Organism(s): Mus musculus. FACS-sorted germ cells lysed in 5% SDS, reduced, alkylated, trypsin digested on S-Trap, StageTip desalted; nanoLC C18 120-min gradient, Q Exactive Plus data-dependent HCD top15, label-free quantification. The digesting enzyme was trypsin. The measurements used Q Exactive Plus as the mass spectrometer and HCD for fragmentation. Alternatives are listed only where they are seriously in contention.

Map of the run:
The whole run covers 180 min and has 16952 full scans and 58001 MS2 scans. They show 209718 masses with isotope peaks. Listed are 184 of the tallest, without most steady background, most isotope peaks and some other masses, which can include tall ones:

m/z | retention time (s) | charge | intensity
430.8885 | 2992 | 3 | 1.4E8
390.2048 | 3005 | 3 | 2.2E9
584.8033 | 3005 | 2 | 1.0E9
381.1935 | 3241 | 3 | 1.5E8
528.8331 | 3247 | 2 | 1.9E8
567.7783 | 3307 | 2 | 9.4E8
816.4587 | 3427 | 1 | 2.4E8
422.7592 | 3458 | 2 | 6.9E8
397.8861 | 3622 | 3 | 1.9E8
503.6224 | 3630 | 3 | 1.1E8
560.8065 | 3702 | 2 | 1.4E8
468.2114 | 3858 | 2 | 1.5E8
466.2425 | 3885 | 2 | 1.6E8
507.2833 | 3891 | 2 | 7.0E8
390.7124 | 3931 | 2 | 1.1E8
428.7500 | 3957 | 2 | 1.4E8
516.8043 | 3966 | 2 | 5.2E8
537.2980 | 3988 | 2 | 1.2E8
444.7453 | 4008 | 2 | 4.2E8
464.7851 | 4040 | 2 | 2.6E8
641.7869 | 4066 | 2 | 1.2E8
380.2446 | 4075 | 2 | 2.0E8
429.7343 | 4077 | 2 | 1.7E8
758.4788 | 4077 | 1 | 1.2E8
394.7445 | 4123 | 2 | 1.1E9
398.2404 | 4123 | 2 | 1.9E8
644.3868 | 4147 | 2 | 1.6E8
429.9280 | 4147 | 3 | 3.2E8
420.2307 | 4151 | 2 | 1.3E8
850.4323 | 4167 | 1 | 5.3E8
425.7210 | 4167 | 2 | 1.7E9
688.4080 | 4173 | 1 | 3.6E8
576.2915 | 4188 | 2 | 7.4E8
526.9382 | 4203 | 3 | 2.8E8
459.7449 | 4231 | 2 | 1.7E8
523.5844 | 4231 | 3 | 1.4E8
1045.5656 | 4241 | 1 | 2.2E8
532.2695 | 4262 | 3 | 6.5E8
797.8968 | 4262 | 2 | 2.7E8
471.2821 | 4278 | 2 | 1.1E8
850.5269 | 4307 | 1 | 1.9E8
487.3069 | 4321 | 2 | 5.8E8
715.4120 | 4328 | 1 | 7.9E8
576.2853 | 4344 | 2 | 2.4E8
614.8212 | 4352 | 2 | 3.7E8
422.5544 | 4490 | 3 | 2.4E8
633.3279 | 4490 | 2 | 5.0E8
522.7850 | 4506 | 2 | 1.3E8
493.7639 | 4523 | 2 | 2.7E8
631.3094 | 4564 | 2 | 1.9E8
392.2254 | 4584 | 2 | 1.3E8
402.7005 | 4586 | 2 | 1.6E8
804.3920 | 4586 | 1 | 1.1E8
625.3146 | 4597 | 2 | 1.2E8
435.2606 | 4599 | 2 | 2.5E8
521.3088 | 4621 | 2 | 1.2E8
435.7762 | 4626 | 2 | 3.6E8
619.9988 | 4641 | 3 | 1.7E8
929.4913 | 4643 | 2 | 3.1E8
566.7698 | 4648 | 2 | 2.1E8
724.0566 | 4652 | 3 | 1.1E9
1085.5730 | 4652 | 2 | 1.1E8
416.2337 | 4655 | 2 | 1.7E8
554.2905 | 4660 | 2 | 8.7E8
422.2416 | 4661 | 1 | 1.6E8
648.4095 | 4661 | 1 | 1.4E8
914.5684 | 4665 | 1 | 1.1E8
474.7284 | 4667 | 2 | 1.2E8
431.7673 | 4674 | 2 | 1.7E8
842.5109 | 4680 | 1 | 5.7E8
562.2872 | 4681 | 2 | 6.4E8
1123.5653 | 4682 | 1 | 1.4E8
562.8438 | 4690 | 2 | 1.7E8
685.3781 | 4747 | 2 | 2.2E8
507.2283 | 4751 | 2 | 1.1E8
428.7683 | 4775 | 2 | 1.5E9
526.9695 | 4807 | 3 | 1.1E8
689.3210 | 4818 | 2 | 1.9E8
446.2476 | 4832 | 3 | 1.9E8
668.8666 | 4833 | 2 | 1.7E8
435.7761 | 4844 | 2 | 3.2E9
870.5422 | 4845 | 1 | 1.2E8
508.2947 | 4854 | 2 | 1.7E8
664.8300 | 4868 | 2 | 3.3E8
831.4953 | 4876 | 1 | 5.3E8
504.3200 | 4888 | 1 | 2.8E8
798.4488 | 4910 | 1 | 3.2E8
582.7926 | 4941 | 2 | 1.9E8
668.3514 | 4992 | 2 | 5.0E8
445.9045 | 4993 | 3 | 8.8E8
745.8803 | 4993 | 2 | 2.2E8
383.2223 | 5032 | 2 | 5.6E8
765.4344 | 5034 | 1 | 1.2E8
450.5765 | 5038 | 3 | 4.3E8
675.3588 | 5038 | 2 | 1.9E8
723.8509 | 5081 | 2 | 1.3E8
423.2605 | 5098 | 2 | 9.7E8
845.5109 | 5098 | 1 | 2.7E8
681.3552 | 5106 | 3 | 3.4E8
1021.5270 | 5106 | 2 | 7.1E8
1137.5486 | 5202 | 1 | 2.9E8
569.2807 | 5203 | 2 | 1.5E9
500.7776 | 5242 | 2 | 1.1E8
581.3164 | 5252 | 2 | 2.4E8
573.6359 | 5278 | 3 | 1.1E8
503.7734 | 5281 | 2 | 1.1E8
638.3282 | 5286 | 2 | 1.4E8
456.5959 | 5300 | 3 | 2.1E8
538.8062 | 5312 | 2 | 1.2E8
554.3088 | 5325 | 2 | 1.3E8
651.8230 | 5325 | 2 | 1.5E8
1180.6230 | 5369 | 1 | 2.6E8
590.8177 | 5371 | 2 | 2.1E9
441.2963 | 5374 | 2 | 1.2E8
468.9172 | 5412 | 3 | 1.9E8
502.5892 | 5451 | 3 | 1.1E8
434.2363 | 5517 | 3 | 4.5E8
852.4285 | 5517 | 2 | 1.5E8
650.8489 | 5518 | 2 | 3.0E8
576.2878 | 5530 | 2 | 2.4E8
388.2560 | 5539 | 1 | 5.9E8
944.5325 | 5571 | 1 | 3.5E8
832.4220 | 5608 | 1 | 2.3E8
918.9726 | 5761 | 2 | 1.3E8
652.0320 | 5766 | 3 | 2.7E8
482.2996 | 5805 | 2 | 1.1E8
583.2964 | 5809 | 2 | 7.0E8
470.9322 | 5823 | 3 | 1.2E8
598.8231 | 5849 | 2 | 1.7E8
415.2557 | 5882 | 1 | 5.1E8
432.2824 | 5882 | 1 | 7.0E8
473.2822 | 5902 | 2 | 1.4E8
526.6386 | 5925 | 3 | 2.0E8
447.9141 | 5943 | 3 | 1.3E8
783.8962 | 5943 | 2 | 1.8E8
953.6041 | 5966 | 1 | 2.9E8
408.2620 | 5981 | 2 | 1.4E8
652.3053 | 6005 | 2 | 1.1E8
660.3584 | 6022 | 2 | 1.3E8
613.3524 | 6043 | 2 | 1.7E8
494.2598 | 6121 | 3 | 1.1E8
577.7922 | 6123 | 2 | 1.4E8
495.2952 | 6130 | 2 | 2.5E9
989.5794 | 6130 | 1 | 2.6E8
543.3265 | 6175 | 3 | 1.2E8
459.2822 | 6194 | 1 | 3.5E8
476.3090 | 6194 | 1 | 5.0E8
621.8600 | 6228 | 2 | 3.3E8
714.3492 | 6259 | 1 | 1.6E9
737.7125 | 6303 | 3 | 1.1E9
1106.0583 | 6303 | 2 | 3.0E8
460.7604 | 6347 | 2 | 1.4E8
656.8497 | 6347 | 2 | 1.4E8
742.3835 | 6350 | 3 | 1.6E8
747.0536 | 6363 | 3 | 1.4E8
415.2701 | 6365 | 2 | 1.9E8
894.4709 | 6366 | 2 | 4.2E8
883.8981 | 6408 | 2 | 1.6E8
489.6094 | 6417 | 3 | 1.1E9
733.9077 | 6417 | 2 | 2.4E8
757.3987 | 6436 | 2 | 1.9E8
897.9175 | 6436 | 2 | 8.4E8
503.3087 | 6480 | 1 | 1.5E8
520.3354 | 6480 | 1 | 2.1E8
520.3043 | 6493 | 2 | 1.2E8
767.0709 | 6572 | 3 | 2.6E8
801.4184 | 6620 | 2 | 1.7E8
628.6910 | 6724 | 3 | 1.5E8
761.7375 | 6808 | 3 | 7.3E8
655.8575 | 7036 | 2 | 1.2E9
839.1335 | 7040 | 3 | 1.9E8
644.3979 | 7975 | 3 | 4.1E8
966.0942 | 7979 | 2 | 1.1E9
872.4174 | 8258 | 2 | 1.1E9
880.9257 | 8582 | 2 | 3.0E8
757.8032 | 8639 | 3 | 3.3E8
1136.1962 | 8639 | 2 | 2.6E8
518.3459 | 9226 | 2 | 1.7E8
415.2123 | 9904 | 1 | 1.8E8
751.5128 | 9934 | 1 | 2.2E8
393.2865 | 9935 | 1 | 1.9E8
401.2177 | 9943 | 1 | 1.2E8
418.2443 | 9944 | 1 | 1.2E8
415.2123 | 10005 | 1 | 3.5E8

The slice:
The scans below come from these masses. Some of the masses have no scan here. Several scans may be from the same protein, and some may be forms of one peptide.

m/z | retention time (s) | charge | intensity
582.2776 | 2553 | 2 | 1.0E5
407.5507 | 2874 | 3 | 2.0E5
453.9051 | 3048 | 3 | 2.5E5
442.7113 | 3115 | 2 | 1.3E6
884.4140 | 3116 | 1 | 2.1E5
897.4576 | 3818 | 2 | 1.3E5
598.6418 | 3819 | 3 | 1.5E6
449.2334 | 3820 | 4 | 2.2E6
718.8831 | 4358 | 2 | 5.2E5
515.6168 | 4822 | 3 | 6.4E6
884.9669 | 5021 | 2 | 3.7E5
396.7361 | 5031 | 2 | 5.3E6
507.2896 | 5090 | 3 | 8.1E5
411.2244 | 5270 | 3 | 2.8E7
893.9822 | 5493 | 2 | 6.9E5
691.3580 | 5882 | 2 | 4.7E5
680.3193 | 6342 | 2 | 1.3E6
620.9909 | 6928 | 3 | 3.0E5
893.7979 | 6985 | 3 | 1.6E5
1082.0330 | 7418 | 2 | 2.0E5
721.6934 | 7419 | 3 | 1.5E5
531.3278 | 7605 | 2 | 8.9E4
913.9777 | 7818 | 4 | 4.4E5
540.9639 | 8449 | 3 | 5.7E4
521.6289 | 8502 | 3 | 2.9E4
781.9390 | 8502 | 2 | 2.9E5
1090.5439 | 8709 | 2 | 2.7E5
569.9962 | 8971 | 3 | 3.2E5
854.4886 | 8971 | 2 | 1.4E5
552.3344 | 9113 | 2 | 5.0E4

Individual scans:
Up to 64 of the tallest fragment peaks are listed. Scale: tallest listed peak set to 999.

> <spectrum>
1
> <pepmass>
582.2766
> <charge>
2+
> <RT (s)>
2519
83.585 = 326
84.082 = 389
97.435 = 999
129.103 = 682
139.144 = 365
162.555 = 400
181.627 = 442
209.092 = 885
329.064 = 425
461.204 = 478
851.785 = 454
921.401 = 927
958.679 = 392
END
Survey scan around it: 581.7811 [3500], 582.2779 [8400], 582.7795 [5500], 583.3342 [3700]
Explained peaks:
- y7, 921.401
- y7++, 461.204
- imm. K-NH3, 84.082
Sequences that fit:
#1 KNEEM[Oxidation]QNVR: tentative, 60%
From: RB1-inducible coiled-coil protein 1 (Rb1cc1, Q9ESK9), if the peptide is right

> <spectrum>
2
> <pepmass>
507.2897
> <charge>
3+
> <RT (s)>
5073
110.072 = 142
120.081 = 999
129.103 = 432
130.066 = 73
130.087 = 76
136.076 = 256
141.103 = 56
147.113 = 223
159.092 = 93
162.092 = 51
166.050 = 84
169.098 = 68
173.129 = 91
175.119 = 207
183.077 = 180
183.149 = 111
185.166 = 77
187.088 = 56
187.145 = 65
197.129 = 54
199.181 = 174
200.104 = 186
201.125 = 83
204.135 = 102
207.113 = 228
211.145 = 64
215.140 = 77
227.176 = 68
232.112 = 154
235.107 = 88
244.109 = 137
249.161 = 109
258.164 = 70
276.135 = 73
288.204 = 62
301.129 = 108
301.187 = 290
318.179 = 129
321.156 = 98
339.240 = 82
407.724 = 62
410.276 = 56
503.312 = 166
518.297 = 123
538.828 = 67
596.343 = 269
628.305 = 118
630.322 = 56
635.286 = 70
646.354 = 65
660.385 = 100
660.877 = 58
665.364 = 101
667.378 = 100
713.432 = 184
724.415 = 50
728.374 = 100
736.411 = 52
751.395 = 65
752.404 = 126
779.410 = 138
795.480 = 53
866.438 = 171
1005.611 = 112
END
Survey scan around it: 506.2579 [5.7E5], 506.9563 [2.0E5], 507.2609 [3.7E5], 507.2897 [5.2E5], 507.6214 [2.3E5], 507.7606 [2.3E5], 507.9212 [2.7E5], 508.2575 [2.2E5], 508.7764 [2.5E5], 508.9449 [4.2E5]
Explained peaks: none
Sequences that fit: no reliable match

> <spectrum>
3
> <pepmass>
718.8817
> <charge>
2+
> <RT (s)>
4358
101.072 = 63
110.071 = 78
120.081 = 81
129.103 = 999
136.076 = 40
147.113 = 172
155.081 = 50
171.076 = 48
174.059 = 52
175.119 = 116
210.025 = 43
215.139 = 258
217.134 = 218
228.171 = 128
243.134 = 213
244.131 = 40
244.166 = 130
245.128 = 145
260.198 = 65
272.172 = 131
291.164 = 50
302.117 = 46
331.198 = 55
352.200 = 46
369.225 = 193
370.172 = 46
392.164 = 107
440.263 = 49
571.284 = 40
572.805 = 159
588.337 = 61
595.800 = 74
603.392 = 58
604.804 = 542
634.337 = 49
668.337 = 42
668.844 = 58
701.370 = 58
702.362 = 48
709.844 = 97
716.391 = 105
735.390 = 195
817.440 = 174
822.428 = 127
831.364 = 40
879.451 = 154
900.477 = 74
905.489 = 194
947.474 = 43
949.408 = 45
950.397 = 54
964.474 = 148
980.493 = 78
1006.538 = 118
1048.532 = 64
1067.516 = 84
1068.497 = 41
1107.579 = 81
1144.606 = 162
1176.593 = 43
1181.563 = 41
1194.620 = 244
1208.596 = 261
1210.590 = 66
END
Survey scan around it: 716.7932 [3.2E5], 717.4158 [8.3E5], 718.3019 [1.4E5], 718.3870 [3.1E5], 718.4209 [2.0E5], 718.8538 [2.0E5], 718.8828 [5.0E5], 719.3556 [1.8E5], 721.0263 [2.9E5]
Explained peaks:
- y1 +K, 147.113
- y2 +P, 244.166
- y3 +S, 331.198
- y6 +TTT, 634.337
- y7 +T, 735.390
- y9 +GI, 905.489
- y10 +T, 1006.538
- y11 +T, 1107.579
- y12 +S, 1194.620
- b2 +IE, 243.134
- b7, 702.362
- y1-H2O, 129.103
- y12-H2O, 1176.593
- a2, 215.139
Sequences that fit:
#1 IESTTGITTTTSPK: confident, 99%
From: RB1-inducible coiled-coil protein 1 (Rb1cc1, Q9ESK9)

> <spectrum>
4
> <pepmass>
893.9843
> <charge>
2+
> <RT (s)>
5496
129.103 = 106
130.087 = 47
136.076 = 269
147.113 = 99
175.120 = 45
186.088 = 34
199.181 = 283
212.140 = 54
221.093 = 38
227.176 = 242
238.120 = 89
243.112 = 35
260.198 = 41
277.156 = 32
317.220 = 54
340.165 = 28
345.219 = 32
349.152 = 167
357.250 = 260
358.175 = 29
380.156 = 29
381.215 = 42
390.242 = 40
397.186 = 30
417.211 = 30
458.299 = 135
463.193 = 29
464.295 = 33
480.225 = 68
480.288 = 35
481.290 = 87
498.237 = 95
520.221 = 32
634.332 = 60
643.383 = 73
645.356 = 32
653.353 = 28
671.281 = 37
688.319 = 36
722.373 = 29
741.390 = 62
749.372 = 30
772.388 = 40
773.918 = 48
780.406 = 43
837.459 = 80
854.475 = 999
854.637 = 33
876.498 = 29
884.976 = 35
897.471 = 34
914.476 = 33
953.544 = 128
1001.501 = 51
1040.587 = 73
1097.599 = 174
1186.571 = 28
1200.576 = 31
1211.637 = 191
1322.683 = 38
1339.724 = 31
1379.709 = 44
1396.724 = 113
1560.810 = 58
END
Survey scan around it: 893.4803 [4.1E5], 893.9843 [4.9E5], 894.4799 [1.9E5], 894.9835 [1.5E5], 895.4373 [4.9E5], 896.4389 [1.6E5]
Explained peaks:
- y1 +K, 147.113
- y2 +L, 260.198
- y3 +P, 357.250
- y4 +T, 458.299
- y6 +GQ, 643.383
- y8 +PN, 854.475
- y9 +V, 953.544
- y10 +S, 1040.587
- y11 +G, 1097.599
- y12 +N, 1211.637
- y14 +GQ, 1396.724
- b2 +LL, 227.176
- b3 +Y, 390.242
- y1-H2O, 129.103
- y1-NH3, 130.087
- y13-NH3, 1322.683
- y14-NH3, 1379.709
- b9-H2O, 914.476
- a2, 199.181
- prec-NH3++, 884.976
- internal GQ, 186.088
- internal YG, 221.093
- internal QN, 243.112
- internal LY, 277.156
- internal YGQ, 349.152
- internal NGSV, 358.175
- internal PNGQ, 397.186
- internal YGQN, 463.193
- imm. Y, 136.076
Sequences that fit:
#1 LLYGQNGSVPNGQTPLK with an M+1 precursor: confident, 99%
From: Dyslexia-associated protein KIAA0319-like protein (Kiaa0319l, Q8K135)

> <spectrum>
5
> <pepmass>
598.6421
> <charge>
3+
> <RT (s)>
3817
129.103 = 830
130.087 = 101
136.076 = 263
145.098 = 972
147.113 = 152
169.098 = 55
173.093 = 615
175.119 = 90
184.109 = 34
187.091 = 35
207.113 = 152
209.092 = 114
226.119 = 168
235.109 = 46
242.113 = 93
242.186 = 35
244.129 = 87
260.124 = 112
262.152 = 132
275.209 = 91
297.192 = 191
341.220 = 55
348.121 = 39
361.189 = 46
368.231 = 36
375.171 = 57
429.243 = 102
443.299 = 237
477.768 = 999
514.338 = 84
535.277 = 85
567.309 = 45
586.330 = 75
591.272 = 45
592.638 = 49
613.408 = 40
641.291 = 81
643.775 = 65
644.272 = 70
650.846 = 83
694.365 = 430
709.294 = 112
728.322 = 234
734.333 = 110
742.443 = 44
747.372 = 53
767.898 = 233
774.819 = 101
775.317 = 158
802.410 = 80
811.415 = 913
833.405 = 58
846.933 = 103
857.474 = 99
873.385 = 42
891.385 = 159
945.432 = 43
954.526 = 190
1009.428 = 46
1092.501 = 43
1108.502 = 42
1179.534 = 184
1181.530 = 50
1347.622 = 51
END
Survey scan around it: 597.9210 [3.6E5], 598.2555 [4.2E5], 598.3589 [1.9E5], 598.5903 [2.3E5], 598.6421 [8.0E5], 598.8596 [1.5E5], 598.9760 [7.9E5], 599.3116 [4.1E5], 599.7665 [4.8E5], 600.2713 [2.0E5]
Explained peaks:
- y1 +K, 147.113
- y2 +K, 275.209
- y4 +PA, 443.299
- y5 +A, 514.338
- y6 +V, 613.408
- y7 +E, 742.443
- y8 +D, 857.474
- y8++, 429.243
- y11++ +SRA, 586.330
- y12++ +E, 650.846
- y13++ +S, 694.365
- y14++ +F, 767.898
- y15++ +S, 811.415
- y16++ +A, 846.933
- b2 +TA, 173.093
- b3 +S, 260.124
- y1-H2O, 129.103
- y1-NH3, 130.087
- y15-H2O++, 802.410
- b3-H2O, 242.113
- a2, 145.098
- prec-H2O+++, 592.638
- internal AP, 169.098
- internal SF-CO, 207.113
- internal SF, 235.109
- internal PAK, 297.192
- internal APAK, 368.231
Sequences that fit:
#1 TASFSESRADEVAPAKK: confident, 99%
From: ATP-citrate synthase (Acly, Q91V92)

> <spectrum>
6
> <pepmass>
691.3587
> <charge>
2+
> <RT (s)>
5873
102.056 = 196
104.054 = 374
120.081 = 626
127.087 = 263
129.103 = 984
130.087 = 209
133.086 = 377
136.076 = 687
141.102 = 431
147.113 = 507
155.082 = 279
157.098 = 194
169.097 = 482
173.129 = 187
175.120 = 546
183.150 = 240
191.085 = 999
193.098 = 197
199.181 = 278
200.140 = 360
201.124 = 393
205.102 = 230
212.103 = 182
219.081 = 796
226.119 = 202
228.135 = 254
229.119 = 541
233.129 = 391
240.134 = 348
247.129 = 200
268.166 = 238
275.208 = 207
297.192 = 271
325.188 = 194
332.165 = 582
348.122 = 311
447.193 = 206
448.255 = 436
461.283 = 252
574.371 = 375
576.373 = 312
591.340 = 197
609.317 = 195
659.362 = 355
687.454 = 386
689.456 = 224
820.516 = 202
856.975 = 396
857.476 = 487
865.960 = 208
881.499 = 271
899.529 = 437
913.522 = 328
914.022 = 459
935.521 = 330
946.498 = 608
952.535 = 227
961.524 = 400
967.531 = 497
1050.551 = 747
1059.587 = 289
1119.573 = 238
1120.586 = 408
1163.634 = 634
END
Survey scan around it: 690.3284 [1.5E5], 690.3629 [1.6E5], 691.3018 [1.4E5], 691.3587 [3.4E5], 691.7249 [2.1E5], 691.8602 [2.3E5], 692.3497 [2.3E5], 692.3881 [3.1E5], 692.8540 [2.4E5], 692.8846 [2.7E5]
Explained peaks:
- y1 +K, 147.113
- y2 +K, 275.208
- y5 +STL, 576.373
- y6 +I, 689.456
- y8 +DM, 935.521
- y9 +D, 1050.551
- y10 +L, 1163.634
- b2 +M[Oxidation]A, 219.081
- b3 +L, 332.165
- b4 +D, 447.193
- y1-H2O, 129.103
- y1-NH3, 130.087
- b2-CH4SO, 155.082
- b3-CH4SO, 268.166
- a2, 191.085
- prec-CH4SO++, 659.362
- imm. M, 104.054
Sequences that fit:
#1 M[Oxidation]ALDDMISTLKK: confident, 99%
From: T-complex protein 1 subunit gamma (Cct3, P80318)

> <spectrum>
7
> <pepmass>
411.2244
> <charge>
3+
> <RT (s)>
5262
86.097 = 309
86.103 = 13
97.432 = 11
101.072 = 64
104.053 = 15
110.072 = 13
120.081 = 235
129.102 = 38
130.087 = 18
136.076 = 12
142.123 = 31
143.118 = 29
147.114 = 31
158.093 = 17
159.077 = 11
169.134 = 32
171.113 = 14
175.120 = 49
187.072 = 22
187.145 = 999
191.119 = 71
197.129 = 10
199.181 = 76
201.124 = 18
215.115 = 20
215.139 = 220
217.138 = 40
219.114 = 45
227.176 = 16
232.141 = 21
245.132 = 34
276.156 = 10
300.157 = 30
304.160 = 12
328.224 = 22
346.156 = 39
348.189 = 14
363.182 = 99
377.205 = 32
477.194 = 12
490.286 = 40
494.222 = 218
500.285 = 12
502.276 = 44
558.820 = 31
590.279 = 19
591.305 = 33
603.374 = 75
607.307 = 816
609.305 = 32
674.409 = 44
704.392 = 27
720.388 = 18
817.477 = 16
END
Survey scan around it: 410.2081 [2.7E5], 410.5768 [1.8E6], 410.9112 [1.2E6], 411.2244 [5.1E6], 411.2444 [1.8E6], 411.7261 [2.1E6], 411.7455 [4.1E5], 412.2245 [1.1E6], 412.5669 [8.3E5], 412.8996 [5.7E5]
Explained peaks:
- y1 +R, 175.120
- y6, 704.392
- y7 +L, 817.477
- b2 +GE, 187.072
- b3 +L, 300.157
- y1-NH3, 158.093
- a2, 159.077
- imm. L/I, 86.097
Sequences that fit:
#1 GELDLSLTDLR: fairly confident, 90%
From: Transmembrane protein 200C (Tmem200c, J3QK46)

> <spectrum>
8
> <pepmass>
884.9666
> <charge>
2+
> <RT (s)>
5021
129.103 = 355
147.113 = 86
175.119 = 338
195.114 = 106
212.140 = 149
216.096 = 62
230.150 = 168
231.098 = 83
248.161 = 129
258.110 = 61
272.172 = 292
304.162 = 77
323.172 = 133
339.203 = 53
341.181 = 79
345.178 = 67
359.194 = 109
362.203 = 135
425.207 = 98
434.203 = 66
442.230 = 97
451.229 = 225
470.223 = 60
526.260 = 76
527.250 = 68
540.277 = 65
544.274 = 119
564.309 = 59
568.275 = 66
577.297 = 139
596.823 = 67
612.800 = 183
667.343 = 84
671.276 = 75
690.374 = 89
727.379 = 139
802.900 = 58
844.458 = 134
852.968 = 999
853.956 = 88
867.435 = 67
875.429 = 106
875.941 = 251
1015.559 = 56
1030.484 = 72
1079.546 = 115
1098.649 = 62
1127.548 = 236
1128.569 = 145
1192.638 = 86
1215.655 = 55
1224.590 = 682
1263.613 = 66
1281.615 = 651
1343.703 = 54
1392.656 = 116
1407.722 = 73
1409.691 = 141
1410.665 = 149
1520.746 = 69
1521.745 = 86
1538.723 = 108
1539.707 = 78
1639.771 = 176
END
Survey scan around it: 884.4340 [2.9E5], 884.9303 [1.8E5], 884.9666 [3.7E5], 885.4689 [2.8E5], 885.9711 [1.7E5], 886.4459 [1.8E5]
Explained peaks:
- y1 +K, 147.113
- y2 +T, 248.161
- y3 +N, 362.203
- y5 +SQ, 577.297
- y6 +L, 690.374
- y10, 1098.649
- b5, 671.276
- b7++ +PV, 434.203
- b9 +LV, 1079.546
- b9++, 540.277
- b10 +L, 1192.638
- b10++, 596.823
- b12 +SQ, 1407.722
- y1-H2O, 129.103
- y2-H2O, 230.150
- y3-NH3, 345.178
- b14-H2O++, 802.900
- prec-CH4SO++, 852.968
Sequences that fit:
#1 [Acetyl]-M[Oxidation]MGHRPVLVLSQNTK: tentative, 55%
#2 [Acetyl]-MM[Oxidation]GHRPVLVLSQNTK: tentative, 45%
From: T-complex protein 1 subunit gamma (Cct3, P80318)
Likely also present: KTEQGPPSSEYIFER, 2+, precursor 884.44. Ions: y1 175.119, y2 304.162, b3 359.194, y3 451.229, b5 544.274, y5 727.379, y8 1030.484, y10 1224.590, y11 1281.615

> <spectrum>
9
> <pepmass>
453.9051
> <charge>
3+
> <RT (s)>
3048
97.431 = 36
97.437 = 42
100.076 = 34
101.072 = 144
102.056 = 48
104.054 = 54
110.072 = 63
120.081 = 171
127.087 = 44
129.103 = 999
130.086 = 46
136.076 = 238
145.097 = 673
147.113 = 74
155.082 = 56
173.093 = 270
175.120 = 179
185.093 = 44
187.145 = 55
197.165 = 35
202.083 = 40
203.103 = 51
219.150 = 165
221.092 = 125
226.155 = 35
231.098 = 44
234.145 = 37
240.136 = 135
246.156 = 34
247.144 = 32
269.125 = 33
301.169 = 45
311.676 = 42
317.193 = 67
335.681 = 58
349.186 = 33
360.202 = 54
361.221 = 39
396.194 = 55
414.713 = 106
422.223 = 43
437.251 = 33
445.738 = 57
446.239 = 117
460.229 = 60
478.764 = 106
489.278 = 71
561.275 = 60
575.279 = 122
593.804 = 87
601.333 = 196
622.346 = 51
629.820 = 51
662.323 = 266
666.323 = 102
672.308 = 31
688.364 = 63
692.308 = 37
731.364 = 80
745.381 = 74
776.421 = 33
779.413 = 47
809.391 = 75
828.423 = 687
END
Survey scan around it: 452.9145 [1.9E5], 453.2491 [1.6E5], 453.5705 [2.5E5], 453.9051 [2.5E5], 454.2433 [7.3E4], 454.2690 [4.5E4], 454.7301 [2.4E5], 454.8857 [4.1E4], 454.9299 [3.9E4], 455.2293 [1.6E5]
Explained peaks: none
Sequences that fit: none found

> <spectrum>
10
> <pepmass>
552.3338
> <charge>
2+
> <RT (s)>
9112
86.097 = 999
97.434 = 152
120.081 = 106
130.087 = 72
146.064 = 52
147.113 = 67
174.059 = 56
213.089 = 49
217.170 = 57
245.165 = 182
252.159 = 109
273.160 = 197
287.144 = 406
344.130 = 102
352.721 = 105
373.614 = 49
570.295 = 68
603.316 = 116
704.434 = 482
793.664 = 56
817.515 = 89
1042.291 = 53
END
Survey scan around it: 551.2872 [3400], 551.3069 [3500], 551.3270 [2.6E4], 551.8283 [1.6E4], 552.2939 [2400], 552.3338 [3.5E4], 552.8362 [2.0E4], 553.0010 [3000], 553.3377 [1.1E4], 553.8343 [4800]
Explained peaks:
- y1 +K, 147.113
- y6, 704.434
- y6++, 352.721
- y7 +L, 817.515
- b1 +[Acetyl]-M, 174.059
- b2 +L, 287.144
- y1-NH3, 130.087
- a1, 146.064
- imm. L/I, 86.097
- imm. F, 120.081
Sequences that fit:
#1 [Acetyl]-MLLPVFTLK: confident, 99%
From: BBSome complex member BBS2 (Bbs2, Q9CWF6)

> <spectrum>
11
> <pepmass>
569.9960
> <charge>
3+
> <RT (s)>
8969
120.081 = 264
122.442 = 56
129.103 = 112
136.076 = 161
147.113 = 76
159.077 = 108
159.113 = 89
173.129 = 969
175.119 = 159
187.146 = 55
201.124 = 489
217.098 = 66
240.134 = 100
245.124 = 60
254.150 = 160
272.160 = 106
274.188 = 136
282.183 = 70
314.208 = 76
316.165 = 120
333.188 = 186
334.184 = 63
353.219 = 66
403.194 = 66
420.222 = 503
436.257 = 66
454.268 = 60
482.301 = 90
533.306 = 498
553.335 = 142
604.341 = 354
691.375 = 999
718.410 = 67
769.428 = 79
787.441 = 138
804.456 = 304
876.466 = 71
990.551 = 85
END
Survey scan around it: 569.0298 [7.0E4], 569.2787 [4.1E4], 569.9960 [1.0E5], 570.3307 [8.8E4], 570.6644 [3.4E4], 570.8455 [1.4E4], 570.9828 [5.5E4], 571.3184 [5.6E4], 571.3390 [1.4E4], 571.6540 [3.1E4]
Explained peaks:
- y1 +R, 175.119
- y3 +AS, 333.188
- y4 +S, 420.222
- y5 +I, 533.306
- y6 +A, 604.341
- y7 +S, 691.375
- y8 +L, 804.456
- y10 +SV, 990.551
- b2 +TV, 201.124
- b3 +L, 314.208
- b7, 718.410
- y2-NH3, 245.124
- y3-NH3, 316.165
- y4-NH3, 403.194
- b5-H2O, 454.268
- b6-H2O, 553.335
- b8-H2O, 787.441
- a2, 173.129
- internal AS, 159.077
- internal LAS-H2O, 254.150
- internal LAS, 272.160
- imm. F, 120.081
Sequences that fit:
#1 TVLASVFSVLSAISASR: confident, 99%
From: Protein SAAL1 (Saal1, Q9D2C2)

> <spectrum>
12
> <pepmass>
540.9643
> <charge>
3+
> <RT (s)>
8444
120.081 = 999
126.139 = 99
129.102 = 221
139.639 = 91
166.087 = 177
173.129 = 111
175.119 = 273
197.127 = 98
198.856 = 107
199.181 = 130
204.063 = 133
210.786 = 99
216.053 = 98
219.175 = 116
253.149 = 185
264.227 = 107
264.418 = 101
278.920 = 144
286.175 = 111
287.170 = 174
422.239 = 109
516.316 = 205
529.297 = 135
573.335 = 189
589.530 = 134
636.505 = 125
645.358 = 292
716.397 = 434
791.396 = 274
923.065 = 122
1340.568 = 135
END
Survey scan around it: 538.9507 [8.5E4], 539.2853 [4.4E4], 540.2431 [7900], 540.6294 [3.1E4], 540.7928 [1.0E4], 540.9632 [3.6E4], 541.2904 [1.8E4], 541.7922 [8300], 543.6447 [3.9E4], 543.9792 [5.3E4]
Explained peaks: none
Sequences that fit: no confident match

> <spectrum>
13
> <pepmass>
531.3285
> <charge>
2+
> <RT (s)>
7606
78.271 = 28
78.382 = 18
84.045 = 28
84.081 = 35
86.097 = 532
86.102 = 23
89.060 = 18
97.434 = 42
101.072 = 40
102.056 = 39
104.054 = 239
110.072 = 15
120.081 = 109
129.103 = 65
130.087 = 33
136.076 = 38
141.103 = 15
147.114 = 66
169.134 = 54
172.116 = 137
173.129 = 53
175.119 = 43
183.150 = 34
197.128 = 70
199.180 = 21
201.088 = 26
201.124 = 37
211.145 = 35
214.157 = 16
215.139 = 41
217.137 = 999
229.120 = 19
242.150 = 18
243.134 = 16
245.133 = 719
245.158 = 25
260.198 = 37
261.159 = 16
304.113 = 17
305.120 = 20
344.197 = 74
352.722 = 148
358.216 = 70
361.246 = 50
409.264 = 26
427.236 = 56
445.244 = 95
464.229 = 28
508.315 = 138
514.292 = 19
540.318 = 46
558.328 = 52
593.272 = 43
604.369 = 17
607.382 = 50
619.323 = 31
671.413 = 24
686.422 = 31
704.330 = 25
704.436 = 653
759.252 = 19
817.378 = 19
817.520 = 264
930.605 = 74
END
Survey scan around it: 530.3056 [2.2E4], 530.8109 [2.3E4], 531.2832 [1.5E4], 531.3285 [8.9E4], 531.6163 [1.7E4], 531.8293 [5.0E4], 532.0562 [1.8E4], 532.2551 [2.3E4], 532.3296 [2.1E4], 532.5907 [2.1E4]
Relative to scan 10, this peptide measures about 42.01 Da lighter. Shared peaks include that scan's y1, y6, y6++ and y7. Moved by the same mass: scan 10's b2 to 245.133.
Explained peaks:
- y1 +K, 147.114
- y2 +L, 260.198
- y3 +T, 361.246
- y4 +F, 508.315
- y5 +V, 607.382
- y6 +P, 704.436
- y6++, 352.722
- y7 +L, 817.520
- y7++, 409.264
- y8 +L, 930.605
- b2 +ML, 245.133
- b3 +L, 358.216
- y1-H2O, 129.103
- y1-NH3, 130.087
- y6-H2O, 686.422
- a2, 217.137
- internal PV-CO, 169.134
- internal LP-CO, 183.150
- internal PV, 197.128
- internal LP, 211.145
- internal TL, 215.139
- internal PVF, 344.197
- internal PVFT, 445.244
- internal PVFTL, 558.328
- imm. K-NH3, 84.081
- imm. L/I, 86.097
- imm. M, 104.054
- imm. F, 120.081
Sequences that fit:
#1 MLLPVFTLK: confident, 99%
From: BBSome complex member BBS2 (Bbs2, Q9CWF6)

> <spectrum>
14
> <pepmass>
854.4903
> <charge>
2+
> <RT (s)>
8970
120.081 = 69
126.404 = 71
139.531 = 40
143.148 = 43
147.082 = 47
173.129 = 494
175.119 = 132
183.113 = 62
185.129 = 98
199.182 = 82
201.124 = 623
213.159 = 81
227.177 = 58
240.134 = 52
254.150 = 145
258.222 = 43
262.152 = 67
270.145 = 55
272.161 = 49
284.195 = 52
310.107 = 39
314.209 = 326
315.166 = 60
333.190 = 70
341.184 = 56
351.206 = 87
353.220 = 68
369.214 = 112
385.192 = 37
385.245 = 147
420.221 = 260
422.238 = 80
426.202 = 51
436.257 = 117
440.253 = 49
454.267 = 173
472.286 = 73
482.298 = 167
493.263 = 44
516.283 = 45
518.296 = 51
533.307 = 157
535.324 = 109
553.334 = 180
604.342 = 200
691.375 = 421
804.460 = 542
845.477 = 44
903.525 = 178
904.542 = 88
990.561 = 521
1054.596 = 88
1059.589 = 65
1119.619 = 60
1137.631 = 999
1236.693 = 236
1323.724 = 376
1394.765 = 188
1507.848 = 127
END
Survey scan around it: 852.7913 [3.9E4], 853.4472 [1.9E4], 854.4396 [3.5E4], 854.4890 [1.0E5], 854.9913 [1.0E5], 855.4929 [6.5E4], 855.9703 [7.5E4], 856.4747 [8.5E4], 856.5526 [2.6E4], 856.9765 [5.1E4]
Same neutral mass as scan 11, in a different charge state and at about the same time. Recurring here: that scan's y1, y3, y4, y5, y6, y7, y8 and y10.
Explained peaks:
- y1 +R, 175.119
- y2 +S, 262.152
- y3 +A, 333.190
- y4 +S, 420.221
- y5 +I, 533.307
- y6 +A, 604.342
- y7 +S, 691.375
- y8 +L, 804.460
- y9 +V, 903.525
- y10 +S, 990.561
- y11 +F, 1137.631
- y12 +V, 1236.693
- y13 +S, 1323.724
- y14 +A, 1394.765
- y15 +L, 1507.848
- b2 +TV, 201.124
- b3 +L, 314.209
- b4 +A, 385.245
- y5-NH3, 516.283
- y11-H2O, 1119.619
- b2-H2O, 183.113
- b5-H2O, 454.267
- b6-H2O, 553.334
- a2, 173.129
- prec-H2O++, 845.477
- internal LA, 185.129
- internal VL, 213.159
- internal LAS-H2O, 254.150
- internal LAS, 272.161
- internal VLA, 284.195
- imm. F, 120.081
Sequences that fit:
#1 TVLASVFSVLSAISASR: confident, 99%
From: Protein SAAL1 (Saal1, Q9D2C2)

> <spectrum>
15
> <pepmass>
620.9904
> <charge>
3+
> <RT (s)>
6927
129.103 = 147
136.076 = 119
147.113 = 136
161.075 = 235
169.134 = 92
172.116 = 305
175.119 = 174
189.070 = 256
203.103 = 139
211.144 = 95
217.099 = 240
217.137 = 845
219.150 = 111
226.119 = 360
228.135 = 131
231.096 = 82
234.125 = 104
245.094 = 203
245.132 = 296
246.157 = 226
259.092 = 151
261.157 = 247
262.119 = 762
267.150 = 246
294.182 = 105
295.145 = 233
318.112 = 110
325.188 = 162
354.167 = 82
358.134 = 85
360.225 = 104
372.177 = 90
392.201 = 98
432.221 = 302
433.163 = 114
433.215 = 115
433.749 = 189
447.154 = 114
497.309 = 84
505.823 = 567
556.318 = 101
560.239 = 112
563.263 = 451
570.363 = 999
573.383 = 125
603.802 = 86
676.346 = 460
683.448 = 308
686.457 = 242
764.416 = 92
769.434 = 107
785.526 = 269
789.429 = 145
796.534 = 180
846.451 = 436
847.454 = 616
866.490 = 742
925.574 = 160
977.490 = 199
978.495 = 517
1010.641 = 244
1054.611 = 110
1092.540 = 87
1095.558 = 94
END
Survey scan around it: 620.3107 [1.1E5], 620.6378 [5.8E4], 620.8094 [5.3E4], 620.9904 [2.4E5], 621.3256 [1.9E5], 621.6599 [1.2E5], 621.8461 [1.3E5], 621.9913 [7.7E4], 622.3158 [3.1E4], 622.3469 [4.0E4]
Explained peaks:
- y1 +K, 147.113
- y2 +F, 294.182
- y6, 769.434
- y7 +P, 866.490
- y7++, 433.749
- y9 +ND, 1095.558
- b2 +ML, 245.132
- b3 +F, 392.201
- y1-H2O, 129.103
- y10-NH3++, 603.802
- a2, 217.137
Sequences that fit:
#1 MLFFVQNDPPHQLFK: confident, 99%
From: Dyslexia-associated protein KIAA0319-like protein (Kiaa0319l, Q8K135)

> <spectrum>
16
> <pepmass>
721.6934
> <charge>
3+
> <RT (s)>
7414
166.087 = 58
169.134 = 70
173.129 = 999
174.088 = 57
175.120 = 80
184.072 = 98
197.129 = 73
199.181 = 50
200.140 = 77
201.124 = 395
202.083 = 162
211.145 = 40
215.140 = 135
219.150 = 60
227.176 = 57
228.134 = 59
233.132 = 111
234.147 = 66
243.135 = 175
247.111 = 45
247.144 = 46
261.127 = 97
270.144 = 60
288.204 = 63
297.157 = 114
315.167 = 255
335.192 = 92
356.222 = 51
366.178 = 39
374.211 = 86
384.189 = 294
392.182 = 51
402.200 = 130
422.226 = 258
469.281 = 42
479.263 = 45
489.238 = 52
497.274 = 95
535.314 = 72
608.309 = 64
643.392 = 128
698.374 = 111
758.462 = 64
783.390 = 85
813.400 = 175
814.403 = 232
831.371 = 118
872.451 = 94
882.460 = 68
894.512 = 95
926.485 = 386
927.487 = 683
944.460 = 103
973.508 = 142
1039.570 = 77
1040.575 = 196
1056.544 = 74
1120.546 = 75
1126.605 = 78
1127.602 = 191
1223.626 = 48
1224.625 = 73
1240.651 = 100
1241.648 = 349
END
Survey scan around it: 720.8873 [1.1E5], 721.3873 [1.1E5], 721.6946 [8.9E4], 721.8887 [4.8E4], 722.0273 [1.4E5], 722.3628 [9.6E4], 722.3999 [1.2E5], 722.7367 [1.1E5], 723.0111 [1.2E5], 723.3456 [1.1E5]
Explained peaks:
- y1 +R, 175.120
- y2 +L, 288.204
- y6, 643.392
- y8 +ND, 872.451
- y9 +T, 973.508
- y10 +M[Oxidation], 1120.546
- b2 +M[Oxidation]L, 261.127
- b3 +L, 374.211
- b4 +D, 489.238
- b8, 831.371
- b9 +I, 944.460
- y10-CH4SO, 1056.544
- b2-CH4SO, 197.129
- a2, 233.132
Sequences that fit:
#1 M[Oxidation]LLDPMGGIVM[Oxidation]TNDGNAILR: fairly confident, 90%
From: T-complex protein 1 subunit gamma (Cct3, P80318)

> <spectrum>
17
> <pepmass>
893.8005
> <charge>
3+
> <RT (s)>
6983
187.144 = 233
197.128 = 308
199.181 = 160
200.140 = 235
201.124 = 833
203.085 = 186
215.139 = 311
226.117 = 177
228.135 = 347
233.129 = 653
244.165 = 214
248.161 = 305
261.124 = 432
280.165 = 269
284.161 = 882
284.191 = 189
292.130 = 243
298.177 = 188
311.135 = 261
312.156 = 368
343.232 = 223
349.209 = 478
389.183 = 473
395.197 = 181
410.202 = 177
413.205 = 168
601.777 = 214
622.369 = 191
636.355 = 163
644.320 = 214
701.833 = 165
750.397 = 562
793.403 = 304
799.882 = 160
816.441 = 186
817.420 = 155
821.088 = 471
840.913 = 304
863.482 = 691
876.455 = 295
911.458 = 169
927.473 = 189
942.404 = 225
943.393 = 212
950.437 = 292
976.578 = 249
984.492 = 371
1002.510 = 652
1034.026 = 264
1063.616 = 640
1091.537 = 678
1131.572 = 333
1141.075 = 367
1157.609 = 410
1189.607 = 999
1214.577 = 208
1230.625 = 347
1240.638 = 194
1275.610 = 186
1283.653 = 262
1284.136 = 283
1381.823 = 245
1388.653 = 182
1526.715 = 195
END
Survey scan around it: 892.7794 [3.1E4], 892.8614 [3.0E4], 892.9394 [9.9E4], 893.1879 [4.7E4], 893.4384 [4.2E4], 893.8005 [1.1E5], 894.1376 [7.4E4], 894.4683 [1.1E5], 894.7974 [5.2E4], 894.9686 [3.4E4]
Explained peaks:
- y2 +TK, 248.161
- y3 +T, 349.209
- y6 +SSI, 636.355
- y7 +N, 750.397
- y8 +I, 863.482
- y9 +I, 976.578
- y10 +S, 1063.616
- y16++, 927.473
- y17++ +N, 984.492
- y18++ +V, 1034.026
- y19++ +D, 1091.537
- y20++ +V, 1141.075
- y21++ +P, 1189.607
- y21+++, 793.403
- y23++ +ST, 1283.653
- b2 +IS, 201.124
- y21-CH4SO++, 1157.609
- b3-H2O, 284.161
- b14-H2O++, 799.882
- internal TPV-H2O, 280.165
- internal TPV, 298.177
- internal PVD, 312.156
- internal TPVD, 413.205
Sequences that fit:
#1 ISTPVDVNNREMM[Oxidation]LSIINSSITTK: tentative, 60%
#2 ISTPVDVNNREM[Oxidation]MLSIINSSITTK: tentative, 40%
From: T-complex protein 1 subunit gamma (Cct3, P80318)

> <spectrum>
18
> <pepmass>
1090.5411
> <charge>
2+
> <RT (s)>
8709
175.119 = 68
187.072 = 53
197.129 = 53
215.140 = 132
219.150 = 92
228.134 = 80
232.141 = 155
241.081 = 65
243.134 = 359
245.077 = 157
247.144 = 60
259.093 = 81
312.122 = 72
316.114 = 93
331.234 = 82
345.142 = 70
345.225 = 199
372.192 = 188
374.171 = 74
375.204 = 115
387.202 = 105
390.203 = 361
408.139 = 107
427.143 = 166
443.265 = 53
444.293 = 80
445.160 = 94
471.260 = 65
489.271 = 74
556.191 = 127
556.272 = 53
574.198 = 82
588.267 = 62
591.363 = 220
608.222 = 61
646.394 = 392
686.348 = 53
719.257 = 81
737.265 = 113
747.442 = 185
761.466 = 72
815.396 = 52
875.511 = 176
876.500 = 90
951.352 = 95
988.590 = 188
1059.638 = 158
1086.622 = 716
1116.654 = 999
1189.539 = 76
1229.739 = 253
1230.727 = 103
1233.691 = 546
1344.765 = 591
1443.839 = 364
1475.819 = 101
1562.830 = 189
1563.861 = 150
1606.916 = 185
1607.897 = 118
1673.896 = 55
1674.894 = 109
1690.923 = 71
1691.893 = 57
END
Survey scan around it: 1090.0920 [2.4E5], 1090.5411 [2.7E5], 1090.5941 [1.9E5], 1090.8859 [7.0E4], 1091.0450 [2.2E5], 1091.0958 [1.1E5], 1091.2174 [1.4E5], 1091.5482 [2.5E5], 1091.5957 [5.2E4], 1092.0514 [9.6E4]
Explained peaks:
- y1 +R, 175.119
- y2 +G, 232.141
- y3 +L, 345.225
- y4 +V, 444.293
- y5 +F, 591.363
- y7 +GI, 761.466
- y8 +N, 875.511
- y9 +L, 988.590
- y10 +A, 1059.638
- y11 +G, 1116.654
- y12 +I, 1229.739
- y13 +D, 1344.765
- y14 +V, 1443.839
- b2 +EE, 259.093
- b4 +AD, 445.160
- b5 +E, 574.198
- b6 +Y, 737.265
- b8 +VD, 951.352
- b2-H2O, 241.081
- b3-H2O, 312.122
- b4-H2O, 427.143
- b5-H2O, 556.191
- b6-H2O, 719.257
- internal AD, 187.072
- internal FV-CO, 219.150
- internal LN, 228.134
- internal DE, 245.077
- internal FV, 247.144
- internal EAD, 316.114
- internal DEY, 408.139
Sequences that fit:
#1 EEADEYVDIGALNGIFVLGR: fairly confident, 90%
From: ATP-citrate synthase (Acly, Q91V92)
Likely also present: ELFVQSEIFPLETPAFAIK, 2+, precursor 1090.09. Ions: b2 243.134, y3 331.234, b3 390.203, b4 489.271, y6 646.394, y7 747.442, y10 1086.622, y11 1233.691, y13 1475.819

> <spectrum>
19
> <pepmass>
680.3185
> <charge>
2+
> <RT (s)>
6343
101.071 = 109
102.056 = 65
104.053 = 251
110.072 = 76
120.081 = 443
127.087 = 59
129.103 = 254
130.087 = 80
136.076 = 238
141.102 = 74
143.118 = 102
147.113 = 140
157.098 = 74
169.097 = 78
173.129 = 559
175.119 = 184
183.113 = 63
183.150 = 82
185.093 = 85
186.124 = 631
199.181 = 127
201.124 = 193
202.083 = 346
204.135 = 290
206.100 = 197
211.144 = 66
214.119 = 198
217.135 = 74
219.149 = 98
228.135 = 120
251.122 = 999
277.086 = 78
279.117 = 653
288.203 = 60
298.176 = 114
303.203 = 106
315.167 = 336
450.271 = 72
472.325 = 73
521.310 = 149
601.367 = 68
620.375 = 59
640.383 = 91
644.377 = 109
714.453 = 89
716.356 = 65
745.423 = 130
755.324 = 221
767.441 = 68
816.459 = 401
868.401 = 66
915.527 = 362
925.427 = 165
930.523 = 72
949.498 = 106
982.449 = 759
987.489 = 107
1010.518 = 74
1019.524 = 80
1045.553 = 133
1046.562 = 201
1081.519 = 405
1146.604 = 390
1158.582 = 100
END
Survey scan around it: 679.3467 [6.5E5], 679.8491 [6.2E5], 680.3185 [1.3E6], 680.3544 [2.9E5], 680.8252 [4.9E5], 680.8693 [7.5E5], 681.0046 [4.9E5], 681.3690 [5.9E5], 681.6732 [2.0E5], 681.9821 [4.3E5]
Explained peaks:
- y1 +K, 147.113
- y6, 755.324
- y7 +L, 868.401
- y8 +G, 925.427
- y9 +G, 982.449
- y10 +V, 1081.519
- b2 +MF, 279.117
- y1-H2O, 129.103
- y1-NH3, 130.087
- a2, 251.122
- internal VGG, 214.119
- internal GGL, 228.135
- internal GGLS, 315.167
- imm. M, 104.053
- imm. F, 120.081
Sequences that fit:
#1 MFVGGLSW[Dioxidation]DTSK: leaning, 80%
From: Heterogeneous nuclear ribonucleoprotein A/B (Hnrnpab, Q99020), if the peptide is right

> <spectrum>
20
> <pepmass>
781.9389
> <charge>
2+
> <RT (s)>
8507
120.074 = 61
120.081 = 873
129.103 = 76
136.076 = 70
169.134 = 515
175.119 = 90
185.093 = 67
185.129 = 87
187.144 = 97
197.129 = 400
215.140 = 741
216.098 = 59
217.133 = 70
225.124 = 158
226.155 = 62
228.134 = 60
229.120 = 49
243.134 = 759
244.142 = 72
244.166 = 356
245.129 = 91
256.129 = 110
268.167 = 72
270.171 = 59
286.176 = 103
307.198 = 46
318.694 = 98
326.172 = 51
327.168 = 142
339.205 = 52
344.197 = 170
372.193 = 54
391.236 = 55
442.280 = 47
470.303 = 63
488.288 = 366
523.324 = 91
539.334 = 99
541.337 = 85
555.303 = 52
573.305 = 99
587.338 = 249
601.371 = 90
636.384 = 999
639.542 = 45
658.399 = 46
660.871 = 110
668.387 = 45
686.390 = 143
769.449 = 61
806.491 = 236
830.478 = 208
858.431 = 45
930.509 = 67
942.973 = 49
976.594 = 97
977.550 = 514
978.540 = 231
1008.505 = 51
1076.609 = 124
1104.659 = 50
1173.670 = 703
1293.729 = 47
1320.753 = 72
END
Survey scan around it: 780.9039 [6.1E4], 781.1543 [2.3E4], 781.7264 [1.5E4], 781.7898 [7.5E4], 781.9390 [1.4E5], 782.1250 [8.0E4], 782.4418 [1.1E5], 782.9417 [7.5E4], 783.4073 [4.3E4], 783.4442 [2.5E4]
Explained peaks:
- y2 +PK, 244.166
- y3 +F, 391.236
- y4 +P, 488.288
- y5 +L, 601.371
- y7 +TQ, 830.478
- y8 +F, 977.550
- y9 +V, 1076.609
- y10 +P, 1173.670
- y10++, 587.338
- y11++ +F, 660.871
- b2 +EL, 243.134
- y1-H2O, 129.103
- y2-H2O, 226.155
- b2-H2O, 225.124
- b3-H2O, 372.193
- a2, 215.140
- internal PV-CO, 169.134
- internal PV, 197.129
- internal FP-CO, 217.133
- internal FP, 245.129
- internal QLP, 339.205
- internal FPV, 344.197
- internal PVFTQ, 573.305
- internal PVFTQL, 686.390
- imm. F, 120.081
Sequences that fit:
#1 ELFPVFTQLPFPK: confident, 99%
From: Bombesin receptor-activated protein C6orf89 homolog (Q99KU6)

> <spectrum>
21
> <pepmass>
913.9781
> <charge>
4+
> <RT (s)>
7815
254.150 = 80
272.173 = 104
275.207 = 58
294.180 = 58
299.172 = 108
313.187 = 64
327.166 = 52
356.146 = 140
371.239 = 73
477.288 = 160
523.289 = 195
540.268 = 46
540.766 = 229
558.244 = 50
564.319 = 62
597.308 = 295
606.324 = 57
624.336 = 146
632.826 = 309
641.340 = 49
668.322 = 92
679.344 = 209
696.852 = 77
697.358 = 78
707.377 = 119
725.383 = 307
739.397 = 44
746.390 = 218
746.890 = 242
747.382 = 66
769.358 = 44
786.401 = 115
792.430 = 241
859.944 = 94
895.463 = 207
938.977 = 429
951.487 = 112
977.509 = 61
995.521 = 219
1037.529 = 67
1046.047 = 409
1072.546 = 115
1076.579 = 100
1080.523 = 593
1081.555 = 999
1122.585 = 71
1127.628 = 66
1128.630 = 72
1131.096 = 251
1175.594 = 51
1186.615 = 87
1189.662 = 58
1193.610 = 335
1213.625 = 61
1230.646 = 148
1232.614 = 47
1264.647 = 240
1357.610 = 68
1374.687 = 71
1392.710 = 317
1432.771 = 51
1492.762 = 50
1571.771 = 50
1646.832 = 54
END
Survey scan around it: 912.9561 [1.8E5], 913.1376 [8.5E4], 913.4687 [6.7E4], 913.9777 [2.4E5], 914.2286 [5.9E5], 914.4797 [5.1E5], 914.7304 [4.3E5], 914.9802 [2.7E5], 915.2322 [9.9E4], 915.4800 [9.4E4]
Explained peaks:
- y2 +KK, 275.207
- y4 +AM, 477.288
- y6 +SD, 679.344
- y7 +I, 792.430
- y10 +GNI, 1076.579
- y11 +I, 1189.662
- y13 +KD, 1432.771
- y16++ +NGD, 859.944
- y17++ +A, 895.463
- y18++ +S, 938.977
- y19++ +I, 995.521
- y20++ +T, 1046.047
- y21++ +A, 1081.555
- y22++ +V, 1131.096
- y24++ +AQ, 1230.646
- b3 +[Gln->pyro-Glu]-QSK, 327.166
- b5 +PV, 523.289
- b6 +T, 624.336
- b7 +T, 725.383
- b9 +PE, 951.487
- b10 +E, 1080.523
- b10++, 540.766
- b11 +I, 1193.610
- b11++, 597.308
- b12 +A, 1264.647
- b12++, 632.826
- b13 +Q, 1392.710
- b13++, 696.852
- b14++ +V, 746.390
- b24++, 1232.614
- b27++ +IGN, 1374.687
- y20-NH3++, 1037.529
- y21-H2O++, 1072.546
- y22-NH3++, 1122.585
- y23-NH3++, 1186.615
- b6-H2O, 606.324
- b7-H2O, 707.377
- b11-H2O, 1175.594
- b16-NH3, 1646.832
- a3, 299.172
- internal SKP, 313.187
- internal PEE, 356.146
- internal PEEIA, 540.268
- internal PEEIAQ, 668.322
- b13++ isotope, 697.358
- b14++ isotope, 746.890
Sequences that fit:
#1 [Gln->pyro-Glu]-QSKPVTTPEEIAQVATISANGDKDIGNIISDAMKK: confident, 99%
From: 60 kDa heat shock protein, mitochondrial (Hspd1, P63038)

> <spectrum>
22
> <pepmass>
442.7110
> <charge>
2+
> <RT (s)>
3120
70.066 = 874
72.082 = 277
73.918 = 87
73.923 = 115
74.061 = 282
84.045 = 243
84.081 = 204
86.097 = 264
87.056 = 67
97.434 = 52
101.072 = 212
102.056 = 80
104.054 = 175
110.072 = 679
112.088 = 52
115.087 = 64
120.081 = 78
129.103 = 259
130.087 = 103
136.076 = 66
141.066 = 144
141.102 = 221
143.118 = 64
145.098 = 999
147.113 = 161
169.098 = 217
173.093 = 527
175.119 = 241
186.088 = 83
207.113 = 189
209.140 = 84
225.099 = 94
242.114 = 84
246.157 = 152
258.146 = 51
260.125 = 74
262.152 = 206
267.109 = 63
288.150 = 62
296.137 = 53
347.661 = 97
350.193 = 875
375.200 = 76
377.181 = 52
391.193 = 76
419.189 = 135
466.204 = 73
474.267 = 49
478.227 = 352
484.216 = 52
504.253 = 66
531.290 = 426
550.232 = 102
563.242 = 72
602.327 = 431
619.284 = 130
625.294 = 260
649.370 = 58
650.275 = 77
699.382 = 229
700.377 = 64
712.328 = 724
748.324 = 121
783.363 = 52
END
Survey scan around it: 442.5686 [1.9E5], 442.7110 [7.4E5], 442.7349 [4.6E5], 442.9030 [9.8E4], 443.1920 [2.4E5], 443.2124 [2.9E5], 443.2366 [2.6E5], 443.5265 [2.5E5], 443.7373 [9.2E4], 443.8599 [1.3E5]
Explained peaks:
- y1 +R, 175.119
- y2 +S, 262.152
- y3 +E, 391.193
- y4 +S, 478.227
- y5 +F, 625.294
- y6 +S, 712.328
- y7 +A, 783.363
- b2 +TA, 173.093
- b3 +S, 260.125
- y6-H2O++, 347.661
- b3-H2O, 242.114
- a1, 74.061
- a2, 145.098
- imm. E-H2O, 84.045
- imm. E, 102.056
- imm. R-NH3, 112.088
- imm. F, 120.081
Sequences that fit:
#1 TASFSESR: confident, 99%
From: ATP-citrate synthase (Acly, Q91V92)
Likely also present: GGAPAGVEAR, 2+, precursor 442.74. Ions: b3 186.088, y2 246.157, y3 375.200, y4 474.267, y5 531.290, y6 602.327, y7 699.382

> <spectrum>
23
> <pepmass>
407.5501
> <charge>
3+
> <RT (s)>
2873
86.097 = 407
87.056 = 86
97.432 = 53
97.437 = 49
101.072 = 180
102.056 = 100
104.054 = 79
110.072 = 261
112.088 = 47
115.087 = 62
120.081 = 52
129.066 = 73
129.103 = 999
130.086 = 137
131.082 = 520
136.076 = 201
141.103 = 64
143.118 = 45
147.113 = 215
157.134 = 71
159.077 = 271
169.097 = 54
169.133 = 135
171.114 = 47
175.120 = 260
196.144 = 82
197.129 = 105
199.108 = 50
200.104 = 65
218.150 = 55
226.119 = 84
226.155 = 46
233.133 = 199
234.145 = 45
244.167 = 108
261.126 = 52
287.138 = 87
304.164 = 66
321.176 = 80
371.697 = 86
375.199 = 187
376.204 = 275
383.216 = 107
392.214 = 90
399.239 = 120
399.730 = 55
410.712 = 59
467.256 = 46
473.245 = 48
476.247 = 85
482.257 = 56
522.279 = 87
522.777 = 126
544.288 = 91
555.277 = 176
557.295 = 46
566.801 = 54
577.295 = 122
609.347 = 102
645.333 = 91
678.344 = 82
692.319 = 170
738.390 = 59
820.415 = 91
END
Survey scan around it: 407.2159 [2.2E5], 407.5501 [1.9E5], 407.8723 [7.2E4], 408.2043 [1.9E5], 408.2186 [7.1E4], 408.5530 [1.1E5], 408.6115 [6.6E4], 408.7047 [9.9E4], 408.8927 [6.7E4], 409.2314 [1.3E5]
Explained peaks:
- y1 +R, 175.120
- y2 +E, 304.164
- y3 +A, 375.199
- y4 +T, 476.247
- y5 +T, 577.295
- y6 +D, 692.319
- y7 +K, 820.415
- y7++, 410.712
- y8++ +L, 467.256
- y10++ +AQ, 566.801
- b2 +SA, 159.077
- b3 +Q, 287.138
- y9-H2O++, 522.279
- y9-NH3++, 522.777
- a2, 131.082
- imm. L/I, 86.097
- imm. Q, 101.072
- imm. E, 102.056
- imm. R-NH3, 112.088
Sequences that fit:
#1 SAQLKDTTAER with an M+1 precursor: fairly confident, 90%
From: Cytoskeleton-associated protein 2 (Ckap2, Q3V1H1)

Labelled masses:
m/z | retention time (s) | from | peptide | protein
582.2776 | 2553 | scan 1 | KNEEM[Oxidation]QNVR (uncertain) | Rb1cc1, if the peptide is right
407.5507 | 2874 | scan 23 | SAQLKDTTAER with an M+1 precursor | Ckap2
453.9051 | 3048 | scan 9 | unknown | -
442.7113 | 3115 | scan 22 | TASFSESR | Acly
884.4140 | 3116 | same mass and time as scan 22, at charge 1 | TASFSESR | Acly
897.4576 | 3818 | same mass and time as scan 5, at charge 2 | TASFSESRADEVAPAKK | Acly
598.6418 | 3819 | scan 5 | TASFSESRADEVAPAKK | Acly
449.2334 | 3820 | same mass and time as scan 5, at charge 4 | TASFSESRADEVAPAKK | Acly
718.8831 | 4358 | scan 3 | IESTTGITTTTSPK | Rb1cc1
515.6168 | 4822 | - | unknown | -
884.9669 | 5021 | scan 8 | [Acetyl]-M[Oxidation]MGHRPVLVLSQNTK (site uncertain) | Cct3
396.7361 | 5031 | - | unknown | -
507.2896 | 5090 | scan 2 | unknown | -
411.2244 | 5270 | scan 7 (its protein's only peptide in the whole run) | GELDLSLTDLR | Tmem200c (rests on one peptide)
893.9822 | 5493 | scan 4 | LLYGQNGSVPNGQTPLK with an M+1 precursor | Kiaa0319l
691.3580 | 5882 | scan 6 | M[Oxidation]ALDDMISTLKK | Cct3
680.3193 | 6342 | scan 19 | MFVGGLSW[Dioxidation]DTSK (uncertain) | Hnrnpab, if the peptide is right
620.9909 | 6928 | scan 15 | MLFFVQNDPPHQLFK | Kiaa0319l
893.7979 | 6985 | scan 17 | ISTPVDVNNREMM[Oxidation]LSIINSSITTK (site uncertain) | Cct3
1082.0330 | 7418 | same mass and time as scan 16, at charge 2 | M[Oxidation]LLDPMGGIVM[Oxidation]TNDGNAILR | Cct3
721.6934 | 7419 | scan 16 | M[Oxidation]LLDPMGGIVM[Oxidation]TNDGNAILR | Cct3
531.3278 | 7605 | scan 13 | MLLPVFTLK | Bbs2
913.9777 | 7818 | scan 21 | [Gln->pyro-Glu]-QSKPVTTPEEIAQVATISANGDKDIGNIISDAMKK | Hspd1
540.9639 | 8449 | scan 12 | unknown | -
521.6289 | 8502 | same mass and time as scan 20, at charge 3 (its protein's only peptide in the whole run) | ELFPVFTQLPFPK | Bombesin receptor-activated protein C6orf89 homolog (Q99KU6) (rests on one peptide)
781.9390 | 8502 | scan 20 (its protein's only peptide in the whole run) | ELFPVFTQLPFPK | Bombesin receptor-activated protein C6orf89 homolog (Q99KU6) (rests on one peptide)
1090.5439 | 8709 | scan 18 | EEADEYVDIGALNGIFVLGR | Acly
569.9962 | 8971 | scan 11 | TVLASVFSVLSAISASR | Saal1
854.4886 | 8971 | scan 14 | TVLASVFSVLSAISASR | Saal1
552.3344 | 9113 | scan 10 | [Acetyl]-MLLPVFTLK | Bbs2

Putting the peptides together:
- Scans 4 and 15: 2 peptides of Dyslexia-associated protein KIAA0319-like protein (Kiaa0319l, Q8K135). These scans cover residues 840-854 and 1023-1039 of its 1048 residues.
- Scans 5, 18 and 22: 3 peptides of ATP-citrate synthase (Acly, Q91V92). These scans cover residues 453-469 and 1036-1055 of its 1091 residues.
- Scans 6, 8, 16 and 17: 4 peptides of T-complex protein 1 subunit gamma (Cct3, P80318). These scans cover residues 1-15, 49-68 and 128-163 of its 545 residues.